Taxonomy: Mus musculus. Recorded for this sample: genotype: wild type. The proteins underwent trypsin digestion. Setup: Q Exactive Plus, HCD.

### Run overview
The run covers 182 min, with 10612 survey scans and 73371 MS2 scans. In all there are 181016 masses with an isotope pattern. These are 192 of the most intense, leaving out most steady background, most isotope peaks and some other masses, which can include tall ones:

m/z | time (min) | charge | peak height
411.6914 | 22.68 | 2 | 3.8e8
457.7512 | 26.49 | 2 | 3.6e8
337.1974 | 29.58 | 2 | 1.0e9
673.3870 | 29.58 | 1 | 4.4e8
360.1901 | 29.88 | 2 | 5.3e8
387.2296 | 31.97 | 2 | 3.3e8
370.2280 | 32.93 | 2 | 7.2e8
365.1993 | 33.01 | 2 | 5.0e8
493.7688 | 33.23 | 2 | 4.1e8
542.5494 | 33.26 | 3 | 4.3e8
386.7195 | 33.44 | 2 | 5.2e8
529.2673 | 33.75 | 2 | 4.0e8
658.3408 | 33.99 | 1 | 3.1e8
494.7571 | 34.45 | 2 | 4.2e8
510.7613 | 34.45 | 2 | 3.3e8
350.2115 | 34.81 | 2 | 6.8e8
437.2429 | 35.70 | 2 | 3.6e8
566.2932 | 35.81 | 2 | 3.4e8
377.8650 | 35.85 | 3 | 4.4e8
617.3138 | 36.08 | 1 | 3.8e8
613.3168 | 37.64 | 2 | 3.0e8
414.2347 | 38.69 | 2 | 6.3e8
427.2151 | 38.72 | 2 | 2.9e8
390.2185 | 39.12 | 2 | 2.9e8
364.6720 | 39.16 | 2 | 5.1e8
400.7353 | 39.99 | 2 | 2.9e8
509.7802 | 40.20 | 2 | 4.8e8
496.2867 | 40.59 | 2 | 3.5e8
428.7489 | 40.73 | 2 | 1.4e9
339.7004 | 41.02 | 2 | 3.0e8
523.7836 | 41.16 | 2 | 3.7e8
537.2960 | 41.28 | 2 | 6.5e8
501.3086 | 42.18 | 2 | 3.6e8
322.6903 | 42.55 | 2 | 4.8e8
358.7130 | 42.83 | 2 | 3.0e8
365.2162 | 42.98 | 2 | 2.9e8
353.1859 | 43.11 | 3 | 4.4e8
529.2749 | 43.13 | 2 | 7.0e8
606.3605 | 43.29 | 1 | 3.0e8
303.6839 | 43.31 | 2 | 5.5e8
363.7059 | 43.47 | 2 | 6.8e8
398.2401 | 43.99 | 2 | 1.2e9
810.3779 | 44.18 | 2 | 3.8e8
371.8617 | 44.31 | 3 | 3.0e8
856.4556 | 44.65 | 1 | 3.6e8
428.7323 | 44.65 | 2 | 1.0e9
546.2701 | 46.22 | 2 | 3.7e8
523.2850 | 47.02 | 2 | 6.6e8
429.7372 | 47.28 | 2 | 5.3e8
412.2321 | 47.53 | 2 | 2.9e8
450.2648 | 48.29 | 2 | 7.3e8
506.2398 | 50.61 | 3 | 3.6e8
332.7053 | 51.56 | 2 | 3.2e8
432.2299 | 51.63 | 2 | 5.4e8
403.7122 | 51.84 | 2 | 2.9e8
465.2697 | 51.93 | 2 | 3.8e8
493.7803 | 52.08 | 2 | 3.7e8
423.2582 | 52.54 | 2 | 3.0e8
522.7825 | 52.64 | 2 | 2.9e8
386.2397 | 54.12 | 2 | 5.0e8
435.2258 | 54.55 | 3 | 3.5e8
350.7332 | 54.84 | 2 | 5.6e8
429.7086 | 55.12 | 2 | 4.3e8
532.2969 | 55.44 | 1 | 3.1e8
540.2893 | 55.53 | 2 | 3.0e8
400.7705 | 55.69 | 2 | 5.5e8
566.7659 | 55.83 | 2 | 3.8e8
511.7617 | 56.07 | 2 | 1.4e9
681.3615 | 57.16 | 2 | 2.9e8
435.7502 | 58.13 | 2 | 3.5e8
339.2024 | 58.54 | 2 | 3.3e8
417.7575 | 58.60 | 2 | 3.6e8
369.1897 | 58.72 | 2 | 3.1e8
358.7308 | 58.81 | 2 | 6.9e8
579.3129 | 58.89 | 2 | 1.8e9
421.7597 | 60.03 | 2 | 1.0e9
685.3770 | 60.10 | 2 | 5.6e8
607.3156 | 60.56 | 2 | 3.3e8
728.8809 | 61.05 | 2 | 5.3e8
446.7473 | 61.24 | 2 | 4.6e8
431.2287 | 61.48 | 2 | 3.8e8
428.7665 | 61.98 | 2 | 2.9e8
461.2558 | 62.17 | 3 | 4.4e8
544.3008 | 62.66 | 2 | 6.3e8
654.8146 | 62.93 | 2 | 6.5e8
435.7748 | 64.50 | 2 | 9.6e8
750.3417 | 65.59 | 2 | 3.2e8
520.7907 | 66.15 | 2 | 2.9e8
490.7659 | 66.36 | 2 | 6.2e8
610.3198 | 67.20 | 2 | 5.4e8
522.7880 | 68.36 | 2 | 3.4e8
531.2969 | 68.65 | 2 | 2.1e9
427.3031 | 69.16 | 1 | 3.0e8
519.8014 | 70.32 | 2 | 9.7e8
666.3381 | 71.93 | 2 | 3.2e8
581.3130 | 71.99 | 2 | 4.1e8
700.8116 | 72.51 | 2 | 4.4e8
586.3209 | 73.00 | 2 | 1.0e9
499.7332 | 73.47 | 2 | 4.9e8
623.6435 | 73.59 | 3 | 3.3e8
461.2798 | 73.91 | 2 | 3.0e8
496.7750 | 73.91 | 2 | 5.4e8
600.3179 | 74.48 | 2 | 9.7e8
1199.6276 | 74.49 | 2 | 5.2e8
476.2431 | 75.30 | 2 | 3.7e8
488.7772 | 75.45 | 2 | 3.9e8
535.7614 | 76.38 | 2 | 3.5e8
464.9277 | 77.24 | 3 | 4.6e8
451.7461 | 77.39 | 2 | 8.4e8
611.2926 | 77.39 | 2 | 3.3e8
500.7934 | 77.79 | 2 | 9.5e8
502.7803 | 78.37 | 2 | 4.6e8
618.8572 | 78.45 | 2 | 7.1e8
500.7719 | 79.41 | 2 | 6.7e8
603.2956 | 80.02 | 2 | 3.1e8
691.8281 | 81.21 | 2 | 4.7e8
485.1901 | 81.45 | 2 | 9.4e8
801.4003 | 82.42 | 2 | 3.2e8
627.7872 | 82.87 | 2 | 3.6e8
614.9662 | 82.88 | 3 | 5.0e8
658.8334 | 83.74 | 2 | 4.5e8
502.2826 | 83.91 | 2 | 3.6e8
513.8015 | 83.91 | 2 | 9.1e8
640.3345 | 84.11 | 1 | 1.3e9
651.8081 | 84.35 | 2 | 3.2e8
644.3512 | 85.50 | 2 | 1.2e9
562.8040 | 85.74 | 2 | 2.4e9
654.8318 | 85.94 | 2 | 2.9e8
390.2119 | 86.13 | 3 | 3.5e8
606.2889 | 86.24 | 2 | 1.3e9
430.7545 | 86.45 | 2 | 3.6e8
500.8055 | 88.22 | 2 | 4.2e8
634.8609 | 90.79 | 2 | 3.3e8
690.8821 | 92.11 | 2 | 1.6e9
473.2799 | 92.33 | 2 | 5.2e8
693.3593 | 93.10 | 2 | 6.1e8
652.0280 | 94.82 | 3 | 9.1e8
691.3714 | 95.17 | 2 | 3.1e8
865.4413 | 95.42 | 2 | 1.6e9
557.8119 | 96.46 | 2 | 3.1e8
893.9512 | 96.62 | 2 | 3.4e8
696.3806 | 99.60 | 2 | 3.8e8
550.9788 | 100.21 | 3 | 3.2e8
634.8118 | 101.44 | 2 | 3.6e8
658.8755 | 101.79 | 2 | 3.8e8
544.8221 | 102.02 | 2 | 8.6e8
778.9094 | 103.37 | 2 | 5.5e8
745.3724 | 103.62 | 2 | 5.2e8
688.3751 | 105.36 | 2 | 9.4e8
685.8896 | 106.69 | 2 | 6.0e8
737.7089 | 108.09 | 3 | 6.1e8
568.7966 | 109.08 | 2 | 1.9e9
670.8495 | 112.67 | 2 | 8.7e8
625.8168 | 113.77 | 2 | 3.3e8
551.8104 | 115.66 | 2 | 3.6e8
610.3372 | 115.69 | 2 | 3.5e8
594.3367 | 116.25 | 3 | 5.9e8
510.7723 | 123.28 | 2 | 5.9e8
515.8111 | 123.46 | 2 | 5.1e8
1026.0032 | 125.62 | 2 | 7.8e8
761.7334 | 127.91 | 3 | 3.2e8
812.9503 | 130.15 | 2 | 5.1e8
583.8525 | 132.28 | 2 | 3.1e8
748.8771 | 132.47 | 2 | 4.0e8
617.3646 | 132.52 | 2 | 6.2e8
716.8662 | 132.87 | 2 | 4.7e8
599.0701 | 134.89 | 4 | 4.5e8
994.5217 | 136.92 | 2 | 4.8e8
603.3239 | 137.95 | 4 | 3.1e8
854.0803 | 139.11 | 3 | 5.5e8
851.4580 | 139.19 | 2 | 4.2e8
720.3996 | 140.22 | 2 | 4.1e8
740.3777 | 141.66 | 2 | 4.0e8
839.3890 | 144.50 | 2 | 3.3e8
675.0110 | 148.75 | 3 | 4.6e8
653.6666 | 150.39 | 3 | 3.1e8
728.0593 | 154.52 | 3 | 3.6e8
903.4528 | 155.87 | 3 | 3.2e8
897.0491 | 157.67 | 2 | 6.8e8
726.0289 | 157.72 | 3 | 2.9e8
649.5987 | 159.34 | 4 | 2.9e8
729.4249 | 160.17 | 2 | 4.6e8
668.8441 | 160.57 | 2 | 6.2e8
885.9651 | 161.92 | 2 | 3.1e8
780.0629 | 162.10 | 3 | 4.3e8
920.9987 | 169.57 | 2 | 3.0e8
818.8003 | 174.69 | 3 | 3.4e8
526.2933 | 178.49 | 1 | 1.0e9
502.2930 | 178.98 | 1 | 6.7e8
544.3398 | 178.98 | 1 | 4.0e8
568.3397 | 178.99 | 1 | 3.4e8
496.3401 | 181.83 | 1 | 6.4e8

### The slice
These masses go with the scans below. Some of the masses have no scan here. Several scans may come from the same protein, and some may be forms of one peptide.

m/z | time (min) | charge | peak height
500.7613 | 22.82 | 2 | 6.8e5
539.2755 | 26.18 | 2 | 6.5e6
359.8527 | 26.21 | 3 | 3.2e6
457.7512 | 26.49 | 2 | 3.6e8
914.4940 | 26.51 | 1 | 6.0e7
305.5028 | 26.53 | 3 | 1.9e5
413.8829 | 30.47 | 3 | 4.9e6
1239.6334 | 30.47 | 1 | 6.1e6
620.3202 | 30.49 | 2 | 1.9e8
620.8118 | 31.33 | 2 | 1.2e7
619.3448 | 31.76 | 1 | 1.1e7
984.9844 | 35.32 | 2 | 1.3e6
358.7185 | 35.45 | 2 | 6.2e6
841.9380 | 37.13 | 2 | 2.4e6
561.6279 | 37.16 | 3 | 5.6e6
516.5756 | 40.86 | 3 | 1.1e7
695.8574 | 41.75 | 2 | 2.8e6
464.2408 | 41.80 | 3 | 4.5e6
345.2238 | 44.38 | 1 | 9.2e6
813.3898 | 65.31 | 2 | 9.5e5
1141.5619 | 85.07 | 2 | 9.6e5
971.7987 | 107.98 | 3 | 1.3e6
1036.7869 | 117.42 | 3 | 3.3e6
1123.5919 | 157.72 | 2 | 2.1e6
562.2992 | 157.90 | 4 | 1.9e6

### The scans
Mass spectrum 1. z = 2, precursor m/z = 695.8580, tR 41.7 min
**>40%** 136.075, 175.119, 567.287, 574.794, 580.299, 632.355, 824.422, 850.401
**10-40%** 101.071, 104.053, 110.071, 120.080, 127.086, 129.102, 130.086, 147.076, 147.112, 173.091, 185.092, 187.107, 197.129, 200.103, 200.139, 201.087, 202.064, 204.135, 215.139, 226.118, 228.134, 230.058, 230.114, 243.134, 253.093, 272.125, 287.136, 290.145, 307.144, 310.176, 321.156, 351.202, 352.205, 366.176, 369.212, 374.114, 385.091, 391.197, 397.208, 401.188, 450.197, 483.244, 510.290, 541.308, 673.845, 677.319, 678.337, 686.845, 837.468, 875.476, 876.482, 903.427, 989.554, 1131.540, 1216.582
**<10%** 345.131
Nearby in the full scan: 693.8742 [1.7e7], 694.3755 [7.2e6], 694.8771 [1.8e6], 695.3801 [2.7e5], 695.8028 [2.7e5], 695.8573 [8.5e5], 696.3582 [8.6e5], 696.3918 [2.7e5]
What each peak is:
y1 +R	175.119
y5	567.287
y8 +PAD	850.401
y11(2+) +AAR	574.794
b2 +LE	243.134
b5 +AAR	541.308
b8 +PAD	824.422
b12	1216.582
y2-NH3	321.156
y11-NH3	1131.540
a2	215.139
parent-H2O(2+)	686.845
internal-AGT	230.114
internal-EAA	272.125
immonium Y	136.075
Top candidate: LEAARPADAGTYR
How sure: 90%
Source protein: Immunoglobulin superfamily member 8 (Igsf8, Q8R366)

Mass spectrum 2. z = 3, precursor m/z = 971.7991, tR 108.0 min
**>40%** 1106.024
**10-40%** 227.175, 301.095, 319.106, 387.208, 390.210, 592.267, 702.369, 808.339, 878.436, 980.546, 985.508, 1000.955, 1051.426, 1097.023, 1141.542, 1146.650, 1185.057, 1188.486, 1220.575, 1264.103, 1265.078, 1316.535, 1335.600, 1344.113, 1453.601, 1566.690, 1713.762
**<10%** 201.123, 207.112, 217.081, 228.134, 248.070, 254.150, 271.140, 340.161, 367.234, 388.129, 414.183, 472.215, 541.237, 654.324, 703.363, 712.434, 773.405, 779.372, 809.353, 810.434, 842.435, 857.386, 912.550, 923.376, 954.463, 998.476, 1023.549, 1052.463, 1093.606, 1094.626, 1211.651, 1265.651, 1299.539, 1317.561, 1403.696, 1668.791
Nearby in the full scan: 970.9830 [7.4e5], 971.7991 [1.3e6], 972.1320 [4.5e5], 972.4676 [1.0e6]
What each peak is:
y3 +QSR	390.210
y5 +SD	592.267
y7 +SE	808.339
y8 +D	923.376
y9 +Q	1051.426
y10 +H	1188.486
y11 +Q	1316.535
y12 +H	1453.601
y13 +L	1566.690
y14 +F	1713.762
y14(2+)	857.386
y17(2+) +SSL	1000.955
y19(2+) +PI	1106.024
y20(2+) +A	1141.542
y21(2+) +S	1185.057
y22(2+) +A	1220.575
y23(2+) +S	1264.103
y24(2+) +C(cam)	1344.113
b2 +II	227.175
b3 +C(cam)	387.208
y24-NH3(2+)	1335.600
internal-IS	201.123
internal-SE	217.081
internal-C(cam)S	248.070
internal-C(cam)SA-H2O	301.095
internal-C(cam)SA	319.106
Top candidate: IIC(cam)SASAPISSLFLHQHQDSESDQSR
How sure: 99%
Source protein: AFG1-like ATPase (Afg1l, Q3V384)

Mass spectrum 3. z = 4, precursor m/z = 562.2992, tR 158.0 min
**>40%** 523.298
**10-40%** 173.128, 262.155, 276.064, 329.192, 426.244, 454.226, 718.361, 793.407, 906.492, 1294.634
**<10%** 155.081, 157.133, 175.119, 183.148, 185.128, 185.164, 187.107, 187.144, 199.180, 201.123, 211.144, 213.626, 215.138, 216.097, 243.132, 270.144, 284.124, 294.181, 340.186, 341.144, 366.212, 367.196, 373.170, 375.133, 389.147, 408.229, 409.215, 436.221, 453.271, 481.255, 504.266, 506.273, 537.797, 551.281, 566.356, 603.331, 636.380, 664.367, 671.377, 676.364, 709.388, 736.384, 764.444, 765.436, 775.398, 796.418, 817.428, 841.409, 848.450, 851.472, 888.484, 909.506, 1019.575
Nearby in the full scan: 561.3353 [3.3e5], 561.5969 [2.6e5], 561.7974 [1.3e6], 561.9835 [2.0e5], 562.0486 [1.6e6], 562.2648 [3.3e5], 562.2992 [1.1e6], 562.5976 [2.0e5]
What each peak is:
y1 +R	175.119
y3 +PG	329.192
y4 +P	426.244
y4(2+)	213.626
y5 +P	523.298
y5(2+)	262.155
y6 +L	636.380
y8 +GA	764.444
y9 +S	851.472
b5	454.226
b6 +P	551.281
b7 +L	664.367
b8 +E	793.407
b9 +L	906.492
b10 +L	1019.575
b12 +C(cam)N(deam)	1294.634
y4-NH3	409.215
y5-NH3	506.273
b5-H2O	436.221
b8-H2O	775.398
b9-H2O	888.484
internal-GP	155.081
internal-AL-CO	157.133
internal-PL-CO	183.148
internal-AL	185.128
internal-VS	187.107
internal-PL	211.144
internal-LE-CO	215.138
internal-SGA	216.097
internal-LE	243.132
internal-C(cam)N(deam)	276.064
internal-PGE	284.124
internal-EPL	340.186
internal-GPGE	341.144
internal-C(cam)N(deam)V	375.133
internal-LC(cam)N(deam)	389.147
internal-PLEL	453.271
internal-PLELL	566.356
Top candidate: IGPGEPLELLC(cam)N(deam)VSGALPPPGR with an M+2 precursor
How sure: 90%
Source protein: Immunoglobulin superfamily member 8 (Igsf8, Q8R366)

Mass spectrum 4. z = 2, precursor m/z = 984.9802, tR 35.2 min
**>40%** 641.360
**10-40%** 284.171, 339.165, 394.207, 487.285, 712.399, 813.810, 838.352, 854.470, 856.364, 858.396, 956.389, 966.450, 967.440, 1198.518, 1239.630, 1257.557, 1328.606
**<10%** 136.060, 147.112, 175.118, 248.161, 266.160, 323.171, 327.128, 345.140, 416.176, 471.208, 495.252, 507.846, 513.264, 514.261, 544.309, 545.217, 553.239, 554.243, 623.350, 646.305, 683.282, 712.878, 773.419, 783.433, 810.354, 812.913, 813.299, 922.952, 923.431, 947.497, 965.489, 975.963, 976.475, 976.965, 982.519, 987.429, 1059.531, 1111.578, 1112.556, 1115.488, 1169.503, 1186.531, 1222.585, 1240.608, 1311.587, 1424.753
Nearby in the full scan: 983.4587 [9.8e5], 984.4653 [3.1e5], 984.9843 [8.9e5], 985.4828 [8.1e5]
What each peak is:
y1 +K	147.112
y2 +T	248.161
y5 +PAA	487.285
y6 +G	544.309
y7 +P	641.360
y8 +A	712.399
y9 +A	783.433
y10 +A	854.470
y11 +Q	982.519
y12 +E	1111.578
y13 +Q	1239.630
y14 +K(cam)	1424.753
y14(2+)	712.878
y16(2+) +AE	812.913
b3 +DTQ	345.140
b4 +A	416.176
b5 +E	545.217
b7 +K(cam)Q	858.396
b8 +E	987.429
b9 +Q	1115.488
b10 +A	1186.531
b11 +A	1257.557
b12 +A	1328.606
y7-H2O	623.350
y11-NH3	965.489
y13-NH3	1222.585
b3-H2O	327.128
b10-NH3	1169.503
b12-NH3	1311.587
parent-H2O(2+)	975.963
parent-NH3(2+)	976.475
internal-APGP	323.171
internal-PGPAA	394.207
internal-PGPAAT	495.252
internal-QAEK(cam)	514.261
Top candidate: DTQAEK(cam)QEQAAAPGPAATK
How sure: 90%
Source protein: Cell cycle exit and neuronal differentiation protein 1 (Cend1, Q9JKC6)

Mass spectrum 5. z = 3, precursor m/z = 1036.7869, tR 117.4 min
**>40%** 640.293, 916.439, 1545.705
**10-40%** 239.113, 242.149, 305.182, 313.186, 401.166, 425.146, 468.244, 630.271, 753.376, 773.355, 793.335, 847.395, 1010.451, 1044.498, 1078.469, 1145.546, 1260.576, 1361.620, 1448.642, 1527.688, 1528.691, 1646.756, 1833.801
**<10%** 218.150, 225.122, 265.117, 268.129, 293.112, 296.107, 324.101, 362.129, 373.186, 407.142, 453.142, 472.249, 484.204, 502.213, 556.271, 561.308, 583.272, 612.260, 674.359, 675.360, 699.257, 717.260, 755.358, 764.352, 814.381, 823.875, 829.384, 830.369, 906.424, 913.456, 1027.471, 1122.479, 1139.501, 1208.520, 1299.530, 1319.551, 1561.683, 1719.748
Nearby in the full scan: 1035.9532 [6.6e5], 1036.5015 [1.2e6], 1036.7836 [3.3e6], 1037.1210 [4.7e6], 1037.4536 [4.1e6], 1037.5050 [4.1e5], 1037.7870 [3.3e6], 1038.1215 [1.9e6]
What each peak is:
y2 +AK	218.150
y3 +S	305.182
y4 +Y	468.244
y5 +N(deam)	583.272
y6 +G	640.293
y7 +L	753.376
y8 +Y	916.439
y9 +Q	1044.498
y10 +T	1145.546
y11 +D	1260.576
y12 +T	1361.620
y13 +S	1448.642
y14 +P	1545.705
y14(2+)	773.355
y15 +T	1646.756
y15(2+)	823.875
b2 +LQ	242.149
b3 +A	313.186
b5 +QD	556.271
b8 +SGF	847.395
b9 +Y	1010.451
b10 +E	1139.501
b11 +C(cam)	1299.530
y9-NH3	1027.471
y14-H2O	1527.688
y14-NH3	1528.691
y14-H2O(2+)	764.352
b2-NH3	225.122
b8-H2O	829.384
b8-NH3	830.369
b10-NH3	1122.479
internal-YT	265.117
internal-YE	293.112
internal-C(cam)Y-CO	296.107
internal-C(cam)Y	324.101
internal-PSTD	401.166
internal-C(cam)YT	425.146
internal-YEC(cam)	453.142
internal-PSTDT	502.213
internal-PSTDTQ	630.271
Top candidate: LQAQDSGFYEC(cam)YTPSTDTQYLGN(deam)YSAK
How sure: 99%
Source protein: Immunoglobulin superfamily member 8 (Igsf8, Q8R366)

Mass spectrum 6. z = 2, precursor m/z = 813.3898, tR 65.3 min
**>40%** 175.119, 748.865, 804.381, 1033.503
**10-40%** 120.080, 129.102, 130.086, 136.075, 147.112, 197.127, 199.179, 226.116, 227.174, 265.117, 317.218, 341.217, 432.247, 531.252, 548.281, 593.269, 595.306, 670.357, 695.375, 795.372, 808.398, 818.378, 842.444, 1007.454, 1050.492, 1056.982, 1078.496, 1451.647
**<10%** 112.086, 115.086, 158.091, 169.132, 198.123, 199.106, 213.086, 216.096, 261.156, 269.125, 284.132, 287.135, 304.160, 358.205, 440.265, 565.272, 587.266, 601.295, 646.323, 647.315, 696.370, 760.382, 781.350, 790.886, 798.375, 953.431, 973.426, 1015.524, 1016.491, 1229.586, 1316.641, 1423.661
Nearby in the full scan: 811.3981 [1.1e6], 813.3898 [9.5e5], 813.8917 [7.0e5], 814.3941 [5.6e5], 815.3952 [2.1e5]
What each peak is:
y1 +R	175.119
y2 +E	304.160
y4 +PF	548.281
y6 +PY	808.398
y8 +PQ	1033.503
y9(2+) +R	595.306
y12(2+) +YSG	748.865
b5	593.269
b7 +PQ	818.378
b9 +PY	1078.496
b12 +PFE	1451.647
y1-NH3	158.091
y2-NH3	287.135
y4-NH3	531.252
y8-NH3	1016.491
y10-NH3	1229.586
y11-NH3	1316.641
a2	265.117
a5	565.272
a9	1050.492
a12	1423.661
parent-H2O(2+)	804.381
internal-PQ-CO	198.123
internal-PQ	226.116
immonium R-NH3	112.086
immonium F	120.080
immonium Y	136.075
Top candidate: EYSGRPQPYPFER
How sure: 99%
Source protein: Mitochondrial coenzyme A transporter SLC25A42 (Slc25a42, Q8R0Y8)

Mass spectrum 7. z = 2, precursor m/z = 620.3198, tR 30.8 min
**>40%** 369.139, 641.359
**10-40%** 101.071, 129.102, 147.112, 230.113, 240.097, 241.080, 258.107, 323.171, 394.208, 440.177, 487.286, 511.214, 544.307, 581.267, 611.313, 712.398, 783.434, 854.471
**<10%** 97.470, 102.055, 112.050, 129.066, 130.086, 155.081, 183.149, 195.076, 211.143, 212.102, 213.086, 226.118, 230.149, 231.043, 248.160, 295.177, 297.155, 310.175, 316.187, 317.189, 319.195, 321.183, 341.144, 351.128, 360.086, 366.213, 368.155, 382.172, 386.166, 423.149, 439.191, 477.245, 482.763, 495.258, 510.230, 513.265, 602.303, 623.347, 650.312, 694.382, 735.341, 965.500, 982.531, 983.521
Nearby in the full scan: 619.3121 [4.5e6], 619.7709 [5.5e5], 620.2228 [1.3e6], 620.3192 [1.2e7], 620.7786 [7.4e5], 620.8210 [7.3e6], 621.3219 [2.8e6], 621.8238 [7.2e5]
Relative to scan 4, the neutral mass is about 729.32 Da lighter. Recurring here: scan 4's y2, y5, y6, y7, y8, y9, y10 and y11. Moved by the same mass: that scan's b8 to 258.107 (b2 here), b9 to 386.166 (b3 here).
What each peak is:
y1 +K	147.112
y2 +T	248.160
y3 +A	319.195
y5 +PA	487.286
y6 +G	544.307
y7 +P	641.359
y7(2+)	321.183
y8 +A	712.398
y9 +A	783.434
y10 +A	854.471
y11 +Q	982.531
b2 +QE	258.107
b3 +Q	386.166
y1-H2O	129.102
y1-NH3	130.086
y2-H2O	230.149
y7-H2O	623.347
y8-H2O	694.382
y11-NH3	965.500
y11-H2O(2+)	482.763
b2-H2O	240.097
b2-NH3	241.080
b3-H2O	368.155
b3-NH3	369.139
b4-H2O	439.191
b4-NH3	440.177
b5-H2O	510.230
b5-NH3	511.214
b6-H2O	581.267
b8-H2O	735.341
a1	101.071
a2	230.113
parent-H2O(2+)	611.313
internal-PG	155.081
internal-APG	226.118
internal-AAPG	297.155
internal-APGP	323.171
internal-PGPAA	394.208
internal-PGPAAT	495.258
immonium E	102.055
Top candidate: QEQAAAPGPAATK
How sure: 99%
Source protein: Cell cycle exit and neuronal differentiation protein 1 (Cend1, Q9JKC6)

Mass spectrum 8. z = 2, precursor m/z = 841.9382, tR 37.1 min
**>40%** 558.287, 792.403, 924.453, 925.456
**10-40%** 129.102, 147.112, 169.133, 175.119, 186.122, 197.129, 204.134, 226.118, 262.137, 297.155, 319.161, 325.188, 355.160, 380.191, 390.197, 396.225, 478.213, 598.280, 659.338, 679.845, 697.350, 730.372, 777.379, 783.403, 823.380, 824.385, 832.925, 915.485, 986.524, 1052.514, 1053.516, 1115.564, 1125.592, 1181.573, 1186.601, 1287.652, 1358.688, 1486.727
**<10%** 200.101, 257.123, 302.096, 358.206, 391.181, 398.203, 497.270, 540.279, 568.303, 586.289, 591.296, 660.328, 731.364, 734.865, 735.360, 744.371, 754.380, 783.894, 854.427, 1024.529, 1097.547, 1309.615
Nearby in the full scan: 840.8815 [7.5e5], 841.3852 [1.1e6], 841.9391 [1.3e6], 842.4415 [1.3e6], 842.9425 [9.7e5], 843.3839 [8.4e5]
What each peak is:
y1 +K	147.112
y2 +G	204.134
y3 +D	319.161
y4 +A	390.197
y6 +PA	558.287
y7 +T	659.338
y8 +A	730.372
y9 +K(cam)	915.485
y10 +A	986.524
y11 +E	1115.564
y12 +A	1186.601
y13 +T	1287.652
y14 +A	1358.688
y14(2+)	679.845
y16(2+) +PQ	792.403
b2 +VP	197.129
b3 +Q	325.188
b4 +A	396.225
b5 +T	497.270
b6 +A	568.303
b7 +E	697.350
b10 +AK(cam)A	1024.529
b11 +T	1125.592
y1-H2O	129.102
y2-H2O	186.122
y6-H2O	540.279
y11-H2O	1097.547
y15-H2O(2+)	734.865
y15-NH3(2+)	735.360
y16-H2O(2+)	783.403
y16-NH3(2+)	783.894
b15-H2O(2+)	731.364
a2	169.133
parent-H2O(2+)	832.925
internal-QA	200.101
internal-PQ	226.118
internal-PQA	297.155
internal-PAAD	355.160
internal-K(cam)AT	358.206
internal-PQAT	398.203
internal-PQATAE	598.280
Top candidate: VPQATAEAK(cam)ATPAADGK
How sure: 90%
Source protein: Cell cycle exit and neuronal differentiation protein 1 (Cend1, Q9JKC6)

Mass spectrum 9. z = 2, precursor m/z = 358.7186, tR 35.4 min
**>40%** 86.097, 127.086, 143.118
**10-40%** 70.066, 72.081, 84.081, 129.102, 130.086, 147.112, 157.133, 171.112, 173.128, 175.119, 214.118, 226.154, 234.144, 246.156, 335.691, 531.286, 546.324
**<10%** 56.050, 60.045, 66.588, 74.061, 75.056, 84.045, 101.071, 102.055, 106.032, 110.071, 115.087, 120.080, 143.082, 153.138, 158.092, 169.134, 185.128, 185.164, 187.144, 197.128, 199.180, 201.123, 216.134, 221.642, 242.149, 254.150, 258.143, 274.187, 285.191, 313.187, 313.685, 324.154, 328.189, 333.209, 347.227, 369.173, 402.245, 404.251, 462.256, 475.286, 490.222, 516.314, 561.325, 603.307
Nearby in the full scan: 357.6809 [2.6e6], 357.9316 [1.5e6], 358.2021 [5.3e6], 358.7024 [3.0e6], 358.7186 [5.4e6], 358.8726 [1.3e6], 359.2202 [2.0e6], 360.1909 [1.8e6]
What each peak is: none
Top candidate: not identified

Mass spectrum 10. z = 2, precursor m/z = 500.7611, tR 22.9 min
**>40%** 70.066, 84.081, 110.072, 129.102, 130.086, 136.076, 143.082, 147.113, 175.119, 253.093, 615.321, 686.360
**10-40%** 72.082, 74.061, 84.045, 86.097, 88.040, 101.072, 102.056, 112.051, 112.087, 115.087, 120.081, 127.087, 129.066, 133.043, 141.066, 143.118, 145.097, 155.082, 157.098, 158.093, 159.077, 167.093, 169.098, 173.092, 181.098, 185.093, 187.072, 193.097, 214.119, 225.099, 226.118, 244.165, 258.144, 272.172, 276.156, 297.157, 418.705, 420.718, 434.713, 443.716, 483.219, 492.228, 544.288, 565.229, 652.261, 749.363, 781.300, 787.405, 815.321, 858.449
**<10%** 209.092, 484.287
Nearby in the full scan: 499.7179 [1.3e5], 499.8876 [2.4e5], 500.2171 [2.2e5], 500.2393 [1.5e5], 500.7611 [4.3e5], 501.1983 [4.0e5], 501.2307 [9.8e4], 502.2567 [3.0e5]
What each peak is:
y1 +R	175.119
y2 +P	272.172
y5 +NTG	544.288
y6 +A	615.321
y7 +A	686.360
y8 +T	787.405
y9 +A	858.449
b2 +AA	143.082
b3 +A	214.119
y1-NH3	158.093
y9-H2O(2+)	420.718
b4-H2O	297.157
a2	115.087
immonium P	70.066
immonium T	74.061
immonium R-NH3	112.087
Top candidate: AAATAANTGPR
How sure: 99%
Source protein: Centrosomal protein of 170 kDa protein B (Cep170b, Q80U49)

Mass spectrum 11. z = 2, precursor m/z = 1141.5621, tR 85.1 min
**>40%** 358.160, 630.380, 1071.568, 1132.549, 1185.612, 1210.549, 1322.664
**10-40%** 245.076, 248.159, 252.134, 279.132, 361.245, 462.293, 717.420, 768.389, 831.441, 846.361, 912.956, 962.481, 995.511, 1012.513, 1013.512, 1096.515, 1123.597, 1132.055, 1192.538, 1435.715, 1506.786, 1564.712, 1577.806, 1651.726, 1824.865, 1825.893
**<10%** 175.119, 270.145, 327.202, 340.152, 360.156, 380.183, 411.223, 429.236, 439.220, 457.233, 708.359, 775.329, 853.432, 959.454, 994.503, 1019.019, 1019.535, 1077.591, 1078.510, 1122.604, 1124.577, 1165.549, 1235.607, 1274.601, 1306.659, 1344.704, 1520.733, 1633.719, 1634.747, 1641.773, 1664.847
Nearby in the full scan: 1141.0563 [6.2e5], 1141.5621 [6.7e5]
What each peak is:
y2 +TK	248.159
y3 +L	361.245
y4 +T	462.293
y6 +PA	630.380
y7 +S	717.420
y10 +PQE	1071.568
y11 +N	1185.612
y12 +H	1322.664
y14 +AL	1506.786
y15 +A	1577.806
y16 +S	1664.847
y17 +C(cam)	1824.865
y17(2+)	912.956
y18(2+) +V	962.481
y19(2+) +L	1019.019
b2 +ED	245.076
b3 +L	358.160
b4 +V	457.233
b7 +C(cam)SA	775.329
b8 +A	846.361
b9 +L	959.454
b10 +H	1096.515
b11 +N	1210.549
b14 +PQE	1564.712
b15 +S	1651.726
b3-H2O	340.152
b4-H2O	439.220
b10-H2O	1078.510
b11-H2O	1192.538
b15-H2O	1633.719
a4	429.236
parent-H2O(2+)	1132.055
parent-NH3(2+)	1132.549
internal-PAT-H2O	252.134
internal-PAT	270.145
Top candidate: EDLVC(cam)SAALHNPQESPATLTK with an M+1 precursor
How sure: 99%
Source protein: Reticulon-4 (Rtn4, Q99P72)

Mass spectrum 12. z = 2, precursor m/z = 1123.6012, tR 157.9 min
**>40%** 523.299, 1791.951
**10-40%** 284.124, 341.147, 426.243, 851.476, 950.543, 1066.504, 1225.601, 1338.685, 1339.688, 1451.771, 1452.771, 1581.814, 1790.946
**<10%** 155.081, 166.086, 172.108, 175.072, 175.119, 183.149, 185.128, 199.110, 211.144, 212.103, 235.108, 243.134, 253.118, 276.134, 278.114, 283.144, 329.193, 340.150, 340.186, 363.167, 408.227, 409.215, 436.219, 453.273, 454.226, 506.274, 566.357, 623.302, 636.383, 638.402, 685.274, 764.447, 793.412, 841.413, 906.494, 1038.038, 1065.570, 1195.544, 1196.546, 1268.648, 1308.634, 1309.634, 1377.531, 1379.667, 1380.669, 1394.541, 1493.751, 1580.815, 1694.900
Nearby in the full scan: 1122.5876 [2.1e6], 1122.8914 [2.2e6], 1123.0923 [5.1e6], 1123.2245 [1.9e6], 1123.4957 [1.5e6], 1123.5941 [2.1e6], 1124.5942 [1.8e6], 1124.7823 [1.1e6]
What each peak is:
y1 +R	175.119
y3 +PG	329.193
y4 +P	426.243
y5 +P	523.299
y6 +L	636.383
y8 +GA	764.447
y9 +S	851.476
y10 +V	950.543
y11 +N(deam)	1065.570
y12 +C(cam)	1225.601
y13 +L	1338.685
y14 +L	1451.771
y15 +E	1580.815
y17 +PL	1790.946
b5	454.226
b8 +PLE	793.412
b9 +L	906.494
y4-NH3	409.215
y5-NH3	506.274
b5-H2O	436.219
internal-GP	155.081
internal-PL-CO	183.149
internal-AL	185.128
internal-PL	211.144
internal-GPG	212.103
internal-LE	243.134
internal-PGE	284.124
internal-EPL	340.186
internal-GPGE	341.147
internal-PLEL	453.273
internal-PLELL	566.357
internal-PGEPLE	623.302
y13 13C	1339.688
y14 13C	1452.771
y15 13C	1581.814
y17 13C	1791.951
Top candidate: IGPGEPLELLC(cam)N(deam)VSGALPPPGR with an M+2 precursor
How sure: 90%
Source protein: Immunoglobulin superfamily member 8 (Igsf8, Q8R366)

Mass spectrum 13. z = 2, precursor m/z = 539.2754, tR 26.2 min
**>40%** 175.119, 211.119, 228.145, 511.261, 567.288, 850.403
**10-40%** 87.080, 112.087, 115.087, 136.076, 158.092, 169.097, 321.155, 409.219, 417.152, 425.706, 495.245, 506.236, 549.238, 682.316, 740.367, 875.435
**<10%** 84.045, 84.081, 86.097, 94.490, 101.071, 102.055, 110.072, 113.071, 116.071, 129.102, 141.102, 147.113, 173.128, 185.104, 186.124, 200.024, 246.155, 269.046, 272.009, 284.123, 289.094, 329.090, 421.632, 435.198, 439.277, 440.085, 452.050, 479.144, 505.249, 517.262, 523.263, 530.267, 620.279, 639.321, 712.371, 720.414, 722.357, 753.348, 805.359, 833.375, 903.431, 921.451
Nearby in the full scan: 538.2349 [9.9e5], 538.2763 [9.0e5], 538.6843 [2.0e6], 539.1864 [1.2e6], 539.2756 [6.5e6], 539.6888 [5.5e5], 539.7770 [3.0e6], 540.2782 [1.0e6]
Relative to scan 1, this peptide measures about 313.17 Da lighter. The peaks in common include scan 1's y1, y5 and y8. Shifted by that mass: that scan's b5 to 228.145 (b2 here), b8 to 511.261 (b5 here), b12 to 903.431 (b9 here).
What each peak is:
y1 +R	175.119
y5	567.288
y6 +D	682.316
y7 +A	753.348
y8 +P	850.403
y8(2+)	425.706
b2 +AR	228.145
b5 +PAD	511.261
b7 +AG	639.321
b8 +T	740.367
b9 +Y	903.431
y1-NH3	158.092
y2-NH3	321.155
y8-NH3	833.375
y9-NH3(2+)	495.245
b2-NH3	211.119
b8-H2O	722.357
a8	712.371
a9	875.435
parent-H2O(2+)	530.267
internal-PA-CO	141.102
internal-PA	169.097
internal-PAD	284.123
immonium R-NH3	112.087
immonium Y	136.076
Top candidate: ARPADAGTYR
How sure: 99%
Source protein: Immunoglobulin superfamily member 8 (Igsf8, Q8R366)

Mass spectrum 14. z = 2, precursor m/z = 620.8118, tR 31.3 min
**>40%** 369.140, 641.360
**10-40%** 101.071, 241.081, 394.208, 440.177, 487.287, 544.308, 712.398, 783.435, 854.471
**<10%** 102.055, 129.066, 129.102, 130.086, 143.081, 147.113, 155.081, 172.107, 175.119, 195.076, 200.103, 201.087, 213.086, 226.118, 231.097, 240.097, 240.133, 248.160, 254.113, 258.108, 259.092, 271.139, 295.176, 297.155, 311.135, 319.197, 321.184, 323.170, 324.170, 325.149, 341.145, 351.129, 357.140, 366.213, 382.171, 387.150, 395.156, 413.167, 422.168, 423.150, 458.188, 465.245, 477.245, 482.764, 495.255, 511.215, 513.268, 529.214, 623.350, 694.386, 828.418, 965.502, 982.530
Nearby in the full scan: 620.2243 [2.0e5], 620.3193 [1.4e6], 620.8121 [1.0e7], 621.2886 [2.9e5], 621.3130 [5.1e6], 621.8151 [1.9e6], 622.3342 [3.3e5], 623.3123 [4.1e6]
Relative to scan 7, this peptide measures about 0.98 Da heavier. Recurring here: scan 7's y5, y6, y7, y7(2+), y8, y9, y10 and y11. Shifted by that mass: that scan's b2 to 259.092, b3 to 387.150.
What each peak is:
y1 +K	147.113
y2 +T	248.160
y3 +A	319.197
y5 +PA	487.287
y6 +G	544.308
y7 +P	641.360
y7(2+)	321.184
y8 +A	712.398
y9 +A	783.435
y10 +A	854.471
y11 +Q	982.530
b2 +Q(deam)E	259.092
b3 +Q	387.150
b4 +A	458.188
y1-H2O	129.102
y1-NH3	130.086
y7-H2O	623.350
y8-H2O	694.386
y11-NH3	965.502
y11-H2O(2+)	482.764
b2-H2O	241.081
b3-H2O	369.140
b4-H2O	440.177
b5-H2O	511.215
a1	102.055
a2	231.097
internal-AA	143.081
internal-PG	155.081
internal-QA-CO	172.107
internal-QA	200.103
internal-APG	226.118
internal-EQ-H2O	240.097
internal-AAP	240.133
internal-EQ	258.108
internal-QAA	271.139
internal-AAPG	297.155
internal-APGP	323.170
internal-PGPAA	394.208
internal-PGPAAT	495.255
immonium Q	101.071
Top candidate: Q(deam)EQAAAPGPAATK
How sure: 98%
Source protein: Cell cycle exit and neuronal differentiation protein 1 (Cend1, Q9JKC6)

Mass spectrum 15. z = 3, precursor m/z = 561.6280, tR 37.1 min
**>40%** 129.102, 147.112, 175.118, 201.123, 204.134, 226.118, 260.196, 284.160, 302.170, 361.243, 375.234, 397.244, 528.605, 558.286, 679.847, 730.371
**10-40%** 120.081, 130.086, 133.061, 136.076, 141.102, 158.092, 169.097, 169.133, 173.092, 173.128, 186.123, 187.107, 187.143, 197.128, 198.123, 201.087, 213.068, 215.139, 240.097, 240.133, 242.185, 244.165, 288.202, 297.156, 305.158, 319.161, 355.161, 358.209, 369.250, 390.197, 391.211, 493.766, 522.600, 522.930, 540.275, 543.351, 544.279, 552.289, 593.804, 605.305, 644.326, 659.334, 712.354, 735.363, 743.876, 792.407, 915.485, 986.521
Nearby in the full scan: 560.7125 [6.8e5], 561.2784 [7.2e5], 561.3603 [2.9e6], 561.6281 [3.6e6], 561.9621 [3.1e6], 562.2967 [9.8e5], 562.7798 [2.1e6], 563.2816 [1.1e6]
The same neutral mass as scan 8, at another charge and at about the same time. Recurring here: that scan's y4, y6, y7, y8, y9, y10, y14(2+) and y16(2+).
What each peak is:
y1 +K	147.112
y2 +G	204.134
y3 +D	319.161
y4 +A	390.197
y6 +PA	558.286
y7 +T	659.334
y8 +A	730.371
y9 +K(cam)	915.485
y10 +A	986.521
y10(2+)	493.766
y12(2+) +AE	593.804
y13(2+) +T	644.326
y14(2+) +A	679.847
y15(2+) +Q	743.876
y16(2+) +P	792.407
y16(3+)	528.605
b2 +VP	197.128
y1-H2O	129.102
y1-NH3	130.086
y2-H2O	186.123
y2-NH3	187.107
y6-H2O	540.275
y8-H2O	712.354
y15-NH3(2+)	735.363
a2	169.133
internal-PAA	240.133
internal-PQA	297.156
internal-PAAD	355.161
internal-K(cam)AT	358.209
Top candidate: VPQATAEAK(cam)ATPAADGK
How sure: 90%
Source protein: Cell cycle exit and neuronal differentiation protein 1 (Cend1, Q9JKC6)

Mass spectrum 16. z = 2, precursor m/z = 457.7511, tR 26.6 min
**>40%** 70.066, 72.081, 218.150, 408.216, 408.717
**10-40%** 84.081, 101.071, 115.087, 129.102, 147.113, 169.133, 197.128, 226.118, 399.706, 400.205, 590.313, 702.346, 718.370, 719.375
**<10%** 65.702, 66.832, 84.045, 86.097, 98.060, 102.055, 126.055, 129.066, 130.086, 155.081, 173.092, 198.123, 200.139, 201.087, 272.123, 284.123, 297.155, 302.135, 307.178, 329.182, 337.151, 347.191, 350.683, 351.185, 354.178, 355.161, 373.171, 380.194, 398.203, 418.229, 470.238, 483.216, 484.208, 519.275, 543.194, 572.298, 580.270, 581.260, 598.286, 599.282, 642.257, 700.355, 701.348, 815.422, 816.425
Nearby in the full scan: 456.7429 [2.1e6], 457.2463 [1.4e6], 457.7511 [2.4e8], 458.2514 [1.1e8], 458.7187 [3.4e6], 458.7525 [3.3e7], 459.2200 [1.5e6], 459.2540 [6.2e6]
Compared with scan 8, the neutral mass is about 768.37 Da lighter. Recurring here: scan 8's b2 and y1. Moved by the same mass: scan 8's y10 to 218.150 (y2 here), y11 to 347.191 (y3 here), y12 to 418.229 (y4 here), y13 to 519.275 (y5 here), y14 to 590.313 (y6 here).
What each peak is:
y1 +K	147.113
y2 +A	218.150
y3 +E	347.191
y4 +A	418.229
y5 +T	519.275
y6 +A	590.313
y7 +Q	718.370
y8 +P	815.422
y8(2+)	408.216
b2 +VP	197.128
y1-H2O	129.102
y1-NH3	130.086
y2-H2O	200.139
y3-H2O	329.182
y6-H2O	572.298
y7-H2O	700.355
y7-NH3	701.348
y7-H2O(2+)	350.683
y8-NH3(2+)	399.706
b3-H2O	307.178
a2	169.133
internal-AT-H2O	155.081
internal-AT	173.092
internal-PQ-CO	198.123
internal-AE	201.087
internal-PQ	226.118
internal-AEA	272.123
internal-TAE-H2O	284.123
internal-PQA	297.155
internal-TAE	302.135
internal-ATAE	373.171
internal-PQAT	398.203
internal-PQATAE	598.286
immonium P	70.066
immonium V	72.081
immonium E-H2O	84.045
immonium K-NH3	84.081
immonium Q	101.071
immonium E	102.055
Top candidate: VPQATAEAK
How sure: 99%
Source protein: Cell cycle exit and neuronal differentiation protein 1 (Cend1, Q9JKC6)

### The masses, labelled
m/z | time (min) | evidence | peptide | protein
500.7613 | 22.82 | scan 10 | AAATAANTGPR | Cep170b
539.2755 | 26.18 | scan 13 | ARPADAGTYR | Igsf8
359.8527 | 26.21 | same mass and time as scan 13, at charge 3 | ARPADAGTYR | Igsf8
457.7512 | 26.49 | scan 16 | VPQATAEAK | Cend1
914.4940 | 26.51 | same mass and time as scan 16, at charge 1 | VPQATAEAK | Cend1
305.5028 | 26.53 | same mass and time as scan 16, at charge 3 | VPQATAEAK | Cend1
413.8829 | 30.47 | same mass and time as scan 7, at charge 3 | QEQAAAPGPAATK | Cend1
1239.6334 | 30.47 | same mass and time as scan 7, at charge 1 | QEQAAAPGPAATK | Cend1
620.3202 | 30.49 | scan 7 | QEQAAAPGPAATK | Cend1
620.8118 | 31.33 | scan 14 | Q(deam)EQAAAPGPAATK | Cend1
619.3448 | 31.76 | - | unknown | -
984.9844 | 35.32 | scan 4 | DTQAEK(cam)QEQAAAPGPAATK | Cend1
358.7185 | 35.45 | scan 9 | unknown | -
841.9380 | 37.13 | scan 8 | VPQATAEAK(cam)ATPAADGK | Cend1
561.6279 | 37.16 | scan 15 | VPQATAEAK(cam)ATPAADGK | Cend1
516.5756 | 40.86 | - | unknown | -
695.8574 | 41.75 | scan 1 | LEAARPADAGTYR | Igsf8
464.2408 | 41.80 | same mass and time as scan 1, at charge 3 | LEAARPADAGTYR | Igsf8
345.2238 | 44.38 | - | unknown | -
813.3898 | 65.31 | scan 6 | EYSGRPQPYPFER | Slc25a42
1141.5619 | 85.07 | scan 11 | EDLVC(cam)SAALHNPQESPATLTK with an M+1 precursor | Rtn4
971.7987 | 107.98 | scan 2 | IIC(cam)SASAPISSLFLHQHQDSESDQSR | Afg1l
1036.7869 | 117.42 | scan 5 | LQAQDSGFYEC(cam)YTPSTDTQYLGN(deam)YSAK | Igsf8
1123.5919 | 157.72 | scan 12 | IGPGEPLELLC(cam)N(deam)VSGALPPPGR with an M+2 precursor | Igsf8
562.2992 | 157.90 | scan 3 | IGPGEPLELLC(cam)N(deam)VSGALPPPGR with an M+2 precursor | Igsf8

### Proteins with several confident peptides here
- Scans 1, 3, 5, 12 and 13: 4 peptides of Immunoglobulin superfamily member 8 (Igsf8, Q8R366). These scans cover residues 115-141, 314-335 and 391-403 of its 611 residues.
- Scans 4, 7, 8, 14, 15 and 16: 4 peptides of Cell cycle exit and neuronal differentiation protein 1 (Cend1, Q9JKC6). These scans cover residues 17-33 and 43-61 of its 149 residues.